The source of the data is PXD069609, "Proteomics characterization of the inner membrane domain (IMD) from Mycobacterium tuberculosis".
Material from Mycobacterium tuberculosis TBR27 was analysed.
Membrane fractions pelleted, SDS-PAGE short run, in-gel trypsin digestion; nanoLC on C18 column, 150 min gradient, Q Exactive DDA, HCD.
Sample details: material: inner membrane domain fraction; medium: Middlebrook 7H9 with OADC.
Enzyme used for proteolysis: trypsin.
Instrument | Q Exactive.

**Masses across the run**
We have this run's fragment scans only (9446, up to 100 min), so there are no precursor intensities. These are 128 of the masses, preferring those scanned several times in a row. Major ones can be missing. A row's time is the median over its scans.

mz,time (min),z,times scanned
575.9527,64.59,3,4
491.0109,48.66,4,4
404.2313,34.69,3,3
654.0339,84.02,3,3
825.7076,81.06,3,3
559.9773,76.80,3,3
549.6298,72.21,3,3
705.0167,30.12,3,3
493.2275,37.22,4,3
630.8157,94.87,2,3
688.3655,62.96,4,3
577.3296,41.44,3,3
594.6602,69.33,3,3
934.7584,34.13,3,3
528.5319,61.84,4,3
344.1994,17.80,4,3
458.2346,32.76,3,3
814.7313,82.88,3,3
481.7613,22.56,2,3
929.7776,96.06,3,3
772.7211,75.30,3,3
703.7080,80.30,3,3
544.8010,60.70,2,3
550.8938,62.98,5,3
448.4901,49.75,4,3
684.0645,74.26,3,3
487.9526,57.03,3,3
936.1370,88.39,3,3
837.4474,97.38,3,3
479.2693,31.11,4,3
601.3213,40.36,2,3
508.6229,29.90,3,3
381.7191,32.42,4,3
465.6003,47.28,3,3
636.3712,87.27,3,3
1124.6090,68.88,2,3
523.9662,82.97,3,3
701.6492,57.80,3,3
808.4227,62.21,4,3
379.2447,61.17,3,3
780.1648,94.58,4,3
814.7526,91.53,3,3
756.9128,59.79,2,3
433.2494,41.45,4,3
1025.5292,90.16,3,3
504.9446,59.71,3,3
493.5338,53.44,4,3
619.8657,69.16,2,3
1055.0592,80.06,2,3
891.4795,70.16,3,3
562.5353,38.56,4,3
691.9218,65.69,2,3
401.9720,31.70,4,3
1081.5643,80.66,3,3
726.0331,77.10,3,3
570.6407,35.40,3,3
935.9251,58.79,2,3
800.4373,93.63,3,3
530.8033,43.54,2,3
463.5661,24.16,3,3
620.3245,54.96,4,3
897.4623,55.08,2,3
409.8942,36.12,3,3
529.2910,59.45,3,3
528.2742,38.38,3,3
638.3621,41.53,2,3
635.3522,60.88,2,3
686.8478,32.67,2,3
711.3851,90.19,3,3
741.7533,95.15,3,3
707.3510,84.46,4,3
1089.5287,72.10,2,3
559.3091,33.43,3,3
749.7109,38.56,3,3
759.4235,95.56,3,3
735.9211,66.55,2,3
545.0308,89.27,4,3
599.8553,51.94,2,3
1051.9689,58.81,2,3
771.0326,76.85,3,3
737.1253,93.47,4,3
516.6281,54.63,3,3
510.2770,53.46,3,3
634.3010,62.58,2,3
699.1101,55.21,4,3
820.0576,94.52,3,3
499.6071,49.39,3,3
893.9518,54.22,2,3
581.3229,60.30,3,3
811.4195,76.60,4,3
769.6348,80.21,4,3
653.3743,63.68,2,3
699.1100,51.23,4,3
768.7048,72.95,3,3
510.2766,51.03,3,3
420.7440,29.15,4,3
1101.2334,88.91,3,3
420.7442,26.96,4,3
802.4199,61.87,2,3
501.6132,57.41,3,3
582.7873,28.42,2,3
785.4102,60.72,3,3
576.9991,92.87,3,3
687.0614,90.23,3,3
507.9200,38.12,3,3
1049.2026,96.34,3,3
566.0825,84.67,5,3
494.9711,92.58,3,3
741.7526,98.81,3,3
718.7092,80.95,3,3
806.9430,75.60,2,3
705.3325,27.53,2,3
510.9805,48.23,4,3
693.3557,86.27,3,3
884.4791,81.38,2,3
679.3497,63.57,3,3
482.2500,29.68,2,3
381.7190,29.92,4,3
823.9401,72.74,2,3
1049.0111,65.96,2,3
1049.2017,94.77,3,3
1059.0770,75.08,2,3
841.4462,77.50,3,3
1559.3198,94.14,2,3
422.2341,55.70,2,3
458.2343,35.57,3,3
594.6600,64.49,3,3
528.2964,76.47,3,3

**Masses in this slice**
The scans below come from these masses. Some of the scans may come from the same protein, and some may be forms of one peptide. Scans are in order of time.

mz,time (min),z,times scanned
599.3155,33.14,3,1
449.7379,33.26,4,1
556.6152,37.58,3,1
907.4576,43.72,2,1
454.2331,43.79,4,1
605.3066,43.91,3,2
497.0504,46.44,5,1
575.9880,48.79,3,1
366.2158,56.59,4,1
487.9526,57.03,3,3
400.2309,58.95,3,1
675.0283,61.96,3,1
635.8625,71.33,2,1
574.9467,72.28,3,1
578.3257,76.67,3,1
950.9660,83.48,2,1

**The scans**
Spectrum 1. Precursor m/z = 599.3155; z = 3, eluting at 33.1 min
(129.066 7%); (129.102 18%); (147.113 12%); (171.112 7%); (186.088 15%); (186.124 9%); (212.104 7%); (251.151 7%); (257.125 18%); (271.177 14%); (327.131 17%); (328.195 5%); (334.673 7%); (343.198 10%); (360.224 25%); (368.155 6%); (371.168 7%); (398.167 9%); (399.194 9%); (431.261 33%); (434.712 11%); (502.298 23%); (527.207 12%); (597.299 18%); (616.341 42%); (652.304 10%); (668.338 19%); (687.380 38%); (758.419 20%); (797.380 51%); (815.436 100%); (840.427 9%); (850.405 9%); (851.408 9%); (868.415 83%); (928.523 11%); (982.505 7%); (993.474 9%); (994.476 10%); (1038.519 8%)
Interpreted peaks:
147.11,y1
360.22,y3
431.26,y4
502.30,y5
616.34,y6
687.38,y7
758.42,y8
815.44,y9
928.52,y10
271.18,b3
597.30,b6
668.34,b7
334.67,b7^2+
797.38,b8
399.19,b8^2+
868.42,b9
434.71,b9^2+
1038.52,b11
129.10,y1-H2O
343.20,y3-NH3
850.41,b9-H2O
840.43,a9
129.07,internal-GA
171.11,internal-IG
186.09,internal-AN
212.10,internal-PN
257.13,internal-AAN
327.13,internal-PND
371.17,internal-NAAN
398.17,internal-APND
527.21,internal-PNDAE
851.41,b9-H2O 13C
Top hit: KAAPNDAEAIGAANAANVK
Confidence in the match: very high, 99%
Protein: Small ribosomal subunit protein uS17 (rpsQ, P9WH51)

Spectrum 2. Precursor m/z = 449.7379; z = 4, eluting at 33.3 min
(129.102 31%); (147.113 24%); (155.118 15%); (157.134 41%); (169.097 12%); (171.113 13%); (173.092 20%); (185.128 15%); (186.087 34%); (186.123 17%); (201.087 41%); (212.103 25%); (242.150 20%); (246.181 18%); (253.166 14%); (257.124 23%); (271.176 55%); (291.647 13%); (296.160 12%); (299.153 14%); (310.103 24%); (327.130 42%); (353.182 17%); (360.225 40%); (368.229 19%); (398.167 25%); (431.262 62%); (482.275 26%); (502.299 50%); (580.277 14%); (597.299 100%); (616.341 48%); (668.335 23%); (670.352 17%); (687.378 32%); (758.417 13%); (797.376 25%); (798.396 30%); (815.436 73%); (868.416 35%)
Same neutral mass as scan 1, at another charge and at about the same time. The peaks in common include scan 1's y1, y3, y4, y5, y6, y7, y8 and y9.
Interpreted peaks:
147.11,y1
246.18,y2
360.23,y3
431.26,y4
502.30,y5
616.34,y6
687.38,y7
758.42,y8
815.44,y9
271.18,b3
368.23,b4
482.28,b5
597.30,b6
299.15,b6^2+
668.34,b7
797.38,b8
868.42,b9
129.10,y1-H2O
670.35,y7-NH3
253.17,b3-H2O
580.28,b6-NH3
157.13,internal-AI-CO
169.10,internal-AP
171.11,internal-IG
173.09,internal-AE-CO
185.13,internal-AI
186.09,internal-AN
201.09,internal-AE
212.10,internal-PN
242.15,internal-AIG
257.12,internal-AAN
327.13,internal-PND
398.17,internal-APND
Top hit: KAAPNDAEAIGAANAANVK
Confidence in the match: very high, 99%
Protein: Small ribosomal subunit protein uS17 (rpsQ, P9WH51)

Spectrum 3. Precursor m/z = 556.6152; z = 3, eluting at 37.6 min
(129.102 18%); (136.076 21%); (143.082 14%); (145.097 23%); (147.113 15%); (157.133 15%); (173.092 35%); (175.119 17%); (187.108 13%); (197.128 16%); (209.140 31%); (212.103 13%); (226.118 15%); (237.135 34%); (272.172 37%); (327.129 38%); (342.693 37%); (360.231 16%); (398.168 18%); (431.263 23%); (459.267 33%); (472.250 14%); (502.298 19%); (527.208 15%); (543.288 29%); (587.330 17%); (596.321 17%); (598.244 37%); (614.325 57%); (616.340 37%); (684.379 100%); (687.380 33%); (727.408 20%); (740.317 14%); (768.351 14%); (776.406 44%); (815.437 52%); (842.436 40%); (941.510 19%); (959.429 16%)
Compared with scan 2, the neutral mass is about 128.10 Da lighter. Shared peaks include that scan's y1, y4, y5, y6, y7 and y9. Moved by the same mass: that scan's b3 to 143.08 (b2 here), b9 to 740.32 (b8 here).
Interpreted peaks:
147.11,y1
431.26,y4
502.30,y5
616.34,y6
687.38,y7
815.44,y9
143.08,b2
740.32,b8
129.10,y1-H2O
327.13,internal-PND
398.17,internal-APND
527.21,internal-PNDAE
598.24,internal-PNDAEA
Top hit: AAPNDAEAIGAANAANVK
Confidence in the match: very high, 99%
Protein: Small ribosomal subunit protein uS17 (rpsQ, P9WH51)

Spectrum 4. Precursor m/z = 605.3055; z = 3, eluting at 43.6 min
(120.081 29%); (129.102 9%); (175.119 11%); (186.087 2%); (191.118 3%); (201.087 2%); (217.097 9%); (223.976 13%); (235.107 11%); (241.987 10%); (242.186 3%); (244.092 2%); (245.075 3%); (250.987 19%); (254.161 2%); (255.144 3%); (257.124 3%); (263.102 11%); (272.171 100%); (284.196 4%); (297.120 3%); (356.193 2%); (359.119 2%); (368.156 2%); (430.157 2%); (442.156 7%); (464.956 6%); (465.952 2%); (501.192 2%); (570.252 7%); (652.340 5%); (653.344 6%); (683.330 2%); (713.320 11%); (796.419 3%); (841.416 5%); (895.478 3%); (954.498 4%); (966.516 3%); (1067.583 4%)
Interpreted peaks:
175.12,y1
272.17,y2
713.32,y6
841.42,y7
954.50,y8
1067.58,y9
263.10,b2
254.16,y2-H2O
255.14,y2-NH3
235.11,a2
186.09,internal-NA
242.19,internal-IK
244.09,internal-EN
245.08,internal-DE
257.12,internal-NAA
284.20,internal-AVI
356.19,internal-NAAV
359.12,internal-DEN
430.16,internal-DENA
442.16,internal-PDND
120.08,F immonium
Top hit: FDENAAVIIKPDNDPR
Confidence in the match: high, 90%
Protein: Large ribosomal subunit protein uL14 (rplN, P9WHD9)

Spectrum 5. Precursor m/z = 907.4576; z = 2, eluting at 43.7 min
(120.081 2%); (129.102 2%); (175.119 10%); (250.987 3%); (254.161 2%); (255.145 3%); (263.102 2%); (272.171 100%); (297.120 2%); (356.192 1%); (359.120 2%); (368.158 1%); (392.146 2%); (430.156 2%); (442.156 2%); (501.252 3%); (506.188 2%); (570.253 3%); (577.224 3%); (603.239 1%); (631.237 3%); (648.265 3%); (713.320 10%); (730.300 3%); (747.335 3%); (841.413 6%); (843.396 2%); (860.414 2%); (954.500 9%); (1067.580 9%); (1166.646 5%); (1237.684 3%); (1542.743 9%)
Same neutral mass as scan 4, at another charge and at about the same time. Recurring here: that scan's b2, y1, y2, y6, y7, y8 and y9.
Interpreted peaks:
175.12,y1
272.17,y2
713.32,y6
841.41,y7
954.50,y8
1067.58,y9
1166.65,y10
1237.68,y11
263.10,b2
392.15,b3
506.19,b4
577.22,b5
648.27,b6
747.34,b7
860.41,b8
1542.74,b14
254.16,y2-H2O
255.15,y2-NH3
631.24,b6-NH3
730.30,b7-NH3
356.19,internal-NAAV
359.12,internal-DEN
430.16,internal-DENA
442.16,internal-PDND
120.08,F immonium
Top hit: FDENAAVIIKPDNDPR
Confidence in the match: very high, 99%
Protein: Large ribosomal subunit protein uL14 (rplN, P9WHD9)

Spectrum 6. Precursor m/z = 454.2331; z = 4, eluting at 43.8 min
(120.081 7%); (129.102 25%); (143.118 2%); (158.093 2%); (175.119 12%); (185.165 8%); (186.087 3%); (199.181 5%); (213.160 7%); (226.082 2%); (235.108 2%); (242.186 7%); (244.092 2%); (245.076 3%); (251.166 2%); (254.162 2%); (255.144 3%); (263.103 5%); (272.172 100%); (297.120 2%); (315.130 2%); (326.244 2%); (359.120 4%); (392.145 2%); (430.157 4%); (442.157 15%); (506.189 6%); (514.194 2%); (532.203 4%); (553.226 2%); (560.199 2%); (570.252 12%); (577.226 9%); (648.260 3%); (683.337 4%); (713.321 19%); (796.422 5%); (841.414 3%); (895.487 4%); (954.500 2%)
Same neutral mass as scan 5, in a different charge state and at about the same time. The peaks in common include scan 5's b4, b5, b6, y1, y2, y6, y7 and y8.
Interpreted peaks:
175.12,y1
272.17,y2
713.32,y6
841.41,y7
954.50,y8
263.10,b2
392.15,b3
506.19,b4
577.23,b5
648.26,b6
158.09,y1-NH3
254.16,y2-H2O
255.14,y2-NH3
560.20,b5-NH3
235.11,a2
185.17,internal-VI-CO
186.09,internal-NA
213.16,internal-VI
226.08,internal-EN-H2O
242.19,internal-IK
244.09,internal-EN
245.08,internal-DE
297.12,internal-ENA-H2O
315.13,internal-ENA
326.24,internal-VII
359.12,internal-DEN
430.16,internal-DENA
442.16,internal-PDND
120.08,F immonium
Top hit: FDENAAVIIKPDNDPR
Confidence in the match: very high, 99%
Protein: Large ribosomal subunit protein uL14 (rplN, P9WHD9)

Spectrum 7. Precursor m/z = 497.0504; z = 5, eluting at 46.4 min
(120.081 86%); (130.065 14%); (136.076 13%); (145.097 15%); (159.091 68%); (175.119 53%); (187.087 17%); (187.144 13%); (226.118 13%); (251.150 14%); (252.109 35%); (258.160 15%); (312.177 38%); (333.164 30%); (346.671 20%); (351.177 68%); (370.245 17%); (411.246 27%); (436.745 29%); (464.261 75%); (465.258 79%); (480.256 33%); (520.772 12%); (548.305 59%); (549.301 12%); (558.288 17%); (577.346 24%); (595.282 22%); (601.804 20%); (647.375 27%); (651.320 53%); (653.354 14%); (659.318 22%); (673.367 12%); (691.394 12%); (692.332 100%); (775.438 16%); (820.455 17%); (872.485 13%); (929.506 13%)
Interpreted peaks:
175.12,y1
312.18,y2
411.25,y3
548.31,y4
647.38,y5
775.44,y6
872.49,y7
436.75,y7^2+
929.51,y8
465.26,y8^2+
558.29,y10^2+
601.80,y11^2+
659.32,y12^2+
252.11,b2
351.18,b3
464.26,b4
577.35,b5
691.39,b6
520.77,y9-H2O^2+
333.16,b3-H2O
226.12,internal-PQ
159.09,W immonium
549.30,y4 13C
Top hit: HNVILNSTWVDSGEGPQVHVHR
Confidence in the match: high, 90%
Protein: Dihydrolipoyllysine-residue acyltransferase component of branched-chain alpha-ketoacid dehydrogenase complex (bkdC, O06159)
Probable co-eluting peptide: LHATNNFPDFTGR (3+, m/z 497.24): b2 251.15, y4 480.26, y5 595.28, b6 651.32, y6 692.33

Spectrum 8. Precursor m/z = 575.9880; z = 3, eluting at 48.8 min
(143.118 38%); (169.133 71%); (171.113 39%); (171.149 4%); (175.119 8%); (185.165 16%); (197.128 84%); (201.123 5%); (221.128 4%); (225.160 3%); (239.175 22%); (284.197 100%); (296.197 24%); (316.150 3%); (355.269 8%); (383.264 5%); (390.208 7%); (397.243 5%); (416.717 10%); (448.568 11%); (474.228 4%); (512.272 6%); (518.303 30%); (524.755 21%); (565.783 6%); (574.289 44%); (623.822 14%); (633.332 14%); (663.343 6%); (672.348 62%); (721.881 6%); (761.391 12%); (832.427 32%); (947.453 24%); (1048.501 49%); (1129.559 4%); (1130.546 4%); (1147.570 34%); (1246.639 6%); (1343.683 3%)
Interpreted peaks:
175.12,y1
390.21,y3
518.30,y4
633.33,y5
761.39,y6
832.43,y7
416.72,y7^2+
947.45,y8
474.23,y8^2+
1048.50,y9
524.76,y9^2+
1147.57,y10
574.29,y10^2+
1246.64,y11
623.82,y11^2+
1343.68,y12
672.35,y12^2+
721.88,y13^2+
171.11,b2
284.20,b3
383.26,b4
1129.56,y10-H2O
1130.55,y10-NH3
663.34,y12-H2O^2+
143.12,a2
355.27,a4
169.13,internal-VP-CO
197.13,internal-VP
201.12,internal-VT
296.20,internal-VPV
316.15,internal-VTD
397.24,internal-PVVT
512.27,internal-PVVTD
Top hit: GLLVPVVTDAQDKNTR
Confidence in the match: very high, 99%
Protein: Dihydrolipoyllysine-residue acyltransferase component of branched-chain alpha-ketoacid dehydrogenase complex (bkdC, O06159)

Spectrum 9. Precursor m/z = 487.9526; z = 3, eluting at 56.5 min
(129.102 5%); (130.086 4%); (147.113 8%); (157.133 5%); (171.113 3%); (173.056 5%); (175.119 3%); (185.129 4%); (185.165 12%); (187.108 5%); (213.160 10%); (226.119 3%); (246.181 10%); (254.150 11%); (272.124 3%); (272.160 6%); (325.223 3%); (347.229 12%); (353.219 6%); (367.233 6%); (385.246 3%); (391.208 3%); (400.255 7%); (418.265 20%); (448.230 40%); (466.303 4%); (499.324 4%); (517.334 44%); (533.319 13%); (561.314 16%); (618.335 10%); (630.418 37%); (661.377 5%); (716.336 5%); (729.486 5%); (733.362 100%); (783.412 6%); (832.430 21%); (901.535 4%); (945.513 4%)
Interpreted peaks:
147.11,y1
246.18,y2
347.23,y3
418.27,y4
517.33,y5
630.42,y6
729.49,y7
901.54,y9
391.21,b3
448.23,b4
561.31,b5
618.34,b6
733.36,b7
832.43,b8
945.51,b9
129.10,y1-H2O
130.09,y1-NH3
400.26,y4-H2O
499.32,y5-H2O
716.34,b7-NH3
533.32,a5
171.11,internal-GI
173.06,internal-GD
185.17,internal-VI-CO
213.16,internal-VI
254.15,internal-VAT-H2O
272.12,internal-GDV
272.16,internal-VAT
385.25,internal-IVAT
Top hit: RYAGIGDVIVATVK
Confidence in the match: very high, 99%
Protein: Large ribosomal subunit protein uL14 (rplN, P9WHD9)

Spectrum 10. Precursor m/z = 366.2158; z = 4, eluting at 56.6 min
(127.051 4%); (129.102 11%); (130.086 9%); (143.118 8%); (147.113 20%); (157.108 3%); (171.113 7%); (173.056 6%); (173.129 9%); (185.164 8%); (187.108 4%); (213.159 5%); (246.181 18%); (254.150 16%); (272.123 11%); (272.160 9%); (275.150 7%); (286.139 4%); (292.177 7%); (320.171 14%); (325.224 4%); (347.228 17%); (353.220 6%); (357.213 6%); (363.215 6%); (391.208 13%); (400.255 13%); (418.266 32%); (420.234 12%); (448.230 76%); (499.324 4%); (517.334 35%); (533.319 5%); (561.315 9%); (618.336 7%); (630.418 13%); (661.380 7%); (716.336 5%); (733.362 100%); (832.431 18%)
Same neutral mass as scan 9, at another charge and at about the same time. Recurring here: scan 9's b7, b8, y1, y2, y3, y4, y5 and y6.
Interpreted peaks:
147.11,y1
246.18,y2
347.23,y3
418.27,y4
517.33,y5
630.42,y6
320.17,b2
391.21,b3
448.23,b4
561.32,b5
618.34,b6
733.36,b7
832.43,b8
129.10,y1-H2O
130.09,y1-NH3
400.26,y4-H2O
499.32,y5-H2O
716.34,b7-NH3
292.18,a2
363.22,a3
420.23,a4
533.32,a5
143.12,internal-GI-CO
171.11,internal-GI
173.06,internal-GD
185.16,internal-VI-CO
213.16,internal-VI
254.15,internal-VAT-H2O
272.12,internal-GDV
272.16,internal-VAT
286.14,internal-IGD
Top hit: RYAGIGDVIVATVK
Confidence in the match: very high, 99%
Protein: Large ribosomal subunit protein uL14 (rplN, P9WHD9)

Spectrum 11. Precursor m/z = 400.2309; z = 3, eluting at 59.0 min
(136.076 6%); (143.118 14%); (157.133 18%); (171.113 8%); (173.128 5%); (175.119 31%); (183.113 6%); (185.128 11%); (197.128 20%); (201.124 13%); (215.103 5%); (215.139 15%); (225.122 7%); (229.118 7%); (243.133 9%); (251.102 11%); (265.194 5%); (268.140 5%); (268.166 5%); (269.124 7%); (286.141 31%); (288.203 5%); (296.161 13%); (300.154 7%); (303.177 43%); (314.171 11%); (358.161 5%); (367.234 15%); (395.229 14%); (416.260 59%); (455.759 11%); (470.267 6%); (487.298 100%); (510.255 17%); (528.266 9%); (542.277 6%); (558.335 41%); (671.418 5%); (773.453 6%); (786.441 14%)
Interpreted peaks:
175.12,y1
303.18,y2
416.26,y3
487.30,y4
558.34,y5
671.42,y6
786.44,y7
243.13,b2
314.17,b3
528.27,b5
470.27,y4-NH3
225.12,b2-H2O
296.16,b3-H2O
395.23,b4-H2O
510.26,b5-H2O
215.14,a2
143.12,internal-AV-CO
157.13,internal-LA-CO
171.11,internal-AV
185.13,internal-LA
201.12,internal-DL-CO
215.10,internal-VD
229.12,internal-DL
286.14,internal-AVD
300.15,internal-DLA
Top hit: ELAVDLAALQR
Confidence in the match: very high, 99%
Protein: Dihydrolipoyllysine-residue acyltransferase component of branched-chain alpha-ketoacid dehydrogenase complex (bkdC, O06159)

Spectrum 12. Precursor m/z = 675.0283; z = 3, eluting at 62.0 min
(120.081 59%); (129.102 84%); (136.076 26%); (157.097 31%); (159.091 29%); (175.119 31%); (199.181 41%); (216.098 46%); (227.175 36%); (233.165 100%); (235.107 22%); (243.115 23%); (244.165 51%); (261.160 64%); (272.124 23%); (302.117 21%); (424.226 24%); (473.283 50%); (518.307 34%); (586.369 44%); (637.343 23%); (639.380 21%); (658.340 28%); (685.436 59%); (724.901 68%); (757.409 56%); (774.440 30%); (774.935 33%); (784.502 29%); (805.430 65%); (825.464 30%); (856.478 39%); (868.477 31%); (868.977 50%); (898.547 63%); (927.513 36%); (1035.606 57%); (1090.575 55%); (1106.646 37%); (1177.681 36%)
Interpreted peaks:
175.12,y1
473.28,y4
586.37,y5
685.44,y6
784.50,y7
898.55,y8
1035.61,y9
518.31,y9^2+
1106.65,y10
1177.68,y11
724.90,y14^2+
774.44,y15^2+
157.10,b2
129.10,a2
272.12,internal-VGD
774.94,y15^2+ 13C
Top hit: GVMSTVGDVAAHNVVLGQIR
Confidence in the match: very high, 99%
Protein: Secreted protein (CAB90_00435, A0A2I7W3F6)
Probable co-eluting peptide: FLYAVVEADVPK (2+, m/z 675.87): y2 244.17, b2 261.16, b3 424.23, y6 658.34, y7 757.41, y8 856.48, y9 927.51, y10 1090.58

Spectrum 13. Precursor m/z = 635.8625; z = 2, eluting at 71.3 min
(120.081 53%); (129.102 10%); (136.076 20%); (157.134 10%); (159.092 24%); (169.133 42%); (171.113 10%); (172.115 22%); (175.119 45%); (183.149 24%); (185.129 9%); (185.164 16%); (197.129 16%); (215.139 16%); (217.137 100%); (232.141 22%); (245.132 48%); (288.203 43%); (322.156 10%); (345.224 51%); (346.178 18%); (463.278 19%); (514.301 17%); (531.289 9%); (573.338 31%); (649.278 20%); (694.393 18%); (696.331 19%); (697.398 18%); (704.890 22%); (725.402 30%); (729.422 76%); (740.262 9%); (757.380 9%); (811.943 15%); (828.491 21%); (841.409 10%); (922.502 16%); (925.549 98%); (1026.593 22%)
Interpreted peaks:
175.12,y1
232.14,y2
345.22,y3
573.34,y5
729.42,y7
828.49,y8
925.55,y9
463.28,y9^2+
1026.59,y10
245.13,b2
346.18,b3
217.14,a2
169.13,internal-PV-CO
171.11,internal-LG
197.13,internal-PV
215.14,internal-IT
Top hit: MITPVGVLDLGR
Confidence in the match: very high, 99%
Protein: PUTATIVE FLAVOPROTEIN (ERS007679_00937, A0A655HV25)

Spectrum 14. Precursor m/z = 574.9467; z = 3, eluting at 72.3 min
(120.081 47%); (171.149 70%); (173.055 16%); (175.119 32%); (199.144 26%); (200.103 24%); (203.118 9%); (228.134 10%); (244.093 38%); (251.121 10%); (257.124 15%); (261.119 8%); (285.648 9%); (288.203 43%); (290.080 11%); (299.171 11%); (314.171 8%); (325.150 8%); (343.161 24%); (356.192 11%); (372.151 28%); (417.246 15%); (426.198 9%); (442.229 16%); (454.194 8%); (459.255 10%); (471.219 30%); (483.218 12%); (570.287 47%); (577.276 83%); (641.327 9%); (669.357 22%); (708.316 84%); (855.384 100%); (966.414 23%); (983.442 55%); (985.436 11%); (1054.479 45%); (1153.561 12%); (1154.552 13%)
Interpreted peaks:
175.12,y1
288.20,y2
417.25,y3
577.28,y4
708.32,y5
855.38,y6
983.44,y7
1054.48,y8
199.14,b2
314.17,b3
442.23,b5
570.29,b6
669.36,b7
966.41,y7-NH3
483.22,y7-H2O^2+
171.15,a2
173.06,internal-DG
200.10,internal-AQ
228.13,internal-QV
244.09,internal-DGA
257.12,internal-GAQ
290.08,internal-C[Carbamidomethyl]E
299.17,internal-AQV
343.16,internal-VDGA
356.19,internal-GAQV
372.15,internal-DGAQ
120.08,F immonium
Top hit: VVDGAQVAQFMC[Carbamidomethyl]ELR
Confidence in the match: very high, 99%
Protein: Dihydrolipoyllysine-residue acyltransferase component of branched-chain alpha-ketoacid dehydrogenase complex (bkdC, O06159)

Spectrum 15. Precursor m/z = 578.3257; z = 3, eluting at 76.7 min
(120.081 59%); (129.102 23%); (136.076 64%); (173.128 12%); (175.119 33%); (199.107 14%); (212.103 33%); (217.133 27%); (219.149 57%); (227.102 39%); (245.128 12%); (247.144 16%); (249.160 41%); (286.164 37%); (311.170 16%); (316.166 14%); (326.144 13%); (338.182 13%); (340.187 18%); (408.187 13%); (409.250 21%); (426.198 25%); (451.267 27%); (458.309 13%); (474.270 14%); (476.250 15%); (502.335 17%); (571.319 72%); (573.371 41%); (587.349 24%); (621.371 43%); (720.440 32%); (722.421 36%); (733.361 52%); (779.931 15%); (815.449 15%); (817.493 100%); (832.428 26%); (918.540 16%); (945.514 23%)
Interpreted peaks:
175.12,y1
502.34,y4
573.37,y5
720.44,y6
817.49,y7
409.25,y7^2+
918.54,y8
247.14,b2
476.25,b5
316.17,b3-H2O
219.15,a2
340.19,internal-PEI
120.08,F immonium
Top hit: FVSAAPEITPFALTLR
Confidence in the match: very high, 99%
Protein: Dihydrolipoyllysine-residue acyltransferase component of branched-chain alpha-ketoacid dehydrogenase complex (bkdC, O06159)
Probable co-eluting peptide: RYAGIGDVIVATVKDAIPGGNVK (4+, m/z 579.08): y5 474.27, y6 571.32, b7 733.36, b8 832.43, b9 945.51

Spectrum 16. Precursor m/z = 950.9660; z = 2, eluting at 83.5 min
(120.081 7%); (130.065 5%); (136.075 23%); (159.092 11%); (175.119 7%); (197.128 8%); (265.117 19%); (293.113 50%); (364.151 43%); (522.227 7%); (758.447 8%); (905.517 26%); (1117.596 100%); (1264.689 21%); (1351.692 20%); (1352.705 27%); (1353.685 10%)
Interpreted peaks:
175.12,y1
758.45,y8
905.52,y9
1117.60,y11
1264.69,y12
1351.69,y13
293.11,b2
364.15,b3
265.12,a2
120.08,F immonium
136.08,Y immonium
159.09,W immonium
1352.71,y13 13C
Top hit: YEAWSFPDFATGVAALR
Confidence in the match: very high, 99%
Protein: PUTATIVE FLAVOPROTEIN (ERS007679_00937, A0A655HV25)

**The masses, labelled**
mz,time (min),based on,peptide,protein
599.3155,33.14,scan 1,KAAPNDAEAIGAANAANVK,rpsQ
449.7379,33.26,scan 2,KAAPNDAEAIGAANAANVK,rpsQ
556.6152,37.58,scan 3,AAPNDAEAIGAANAANVK,rpsQ
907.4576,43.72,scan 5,FDENAAVIIKPDNDPR,rplN
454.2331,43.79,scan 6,FDENAAVIIKPDNDPR,rplN
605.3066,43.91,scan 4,FDENAAVIIKPDNDPR,rplN
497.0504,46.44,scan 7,HNVILNSTWVDSGEGPQVHVHR,bkdC
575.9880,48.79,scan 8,GLLVPVVTDAQDKNTR,bkdC
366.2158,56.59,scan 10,RYAGIGDVIVATVK,rplN
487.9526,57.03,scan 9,RYAGIGDVIVATVK,rplN
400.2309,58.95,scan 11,ELAVDLAALQR,bkdC
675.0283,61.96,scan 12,GVMSTVGDVAAHNVVLGQIR,Secreted protein (A0A2I7W3F6)
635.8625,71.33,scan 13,MITPVGVLDLGR,PUTATIVE FLAVOPROTEIN (A0A655HV25)
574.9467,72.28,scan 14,VVDGAQVAQFMC[Carbamidomethyl]ELR,bkdC
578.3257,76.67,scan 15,FVSAAPEITPFALTLR,bkdC
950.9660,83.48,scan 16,YEAWSFPDFATGVAALR,PUTATIVE FLAVOPROTEIN (A0A655HV25)

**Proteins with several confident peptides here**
- Scans 1, 2 and 3: 2 peptides of Small ribosomal subunit protein uS17 (rpsQ, P9WH51). These scans cover residues 24-42 of its 135 residues.
- Scans 4, 5, 6, 9 and 10: 2 peptides of Large ribosomal subunit protein uL14 (rplN, P9WHD9). These scans cover residues 31-44 and 79-94 of its 122 residues.
- Scans 7, 8, 11, 14 and 15: 5 peptides of Dihydrolipoyllysine-residue acyltransferase component of branched-chain alpha-ketoacid dehydrogenase complex (bkdC, O06159). These scans cover residues 130-140, 209-224, 232-253, 266-281 and 366-380 of its 393 residues.
- Scans 13 and 16: 2 peptides of PUTATIVE FLAVOPROTEIN (ERS007679_00937, A0A655HV25). These scans cover residues 232-243 and 283-299 of its 529 residues.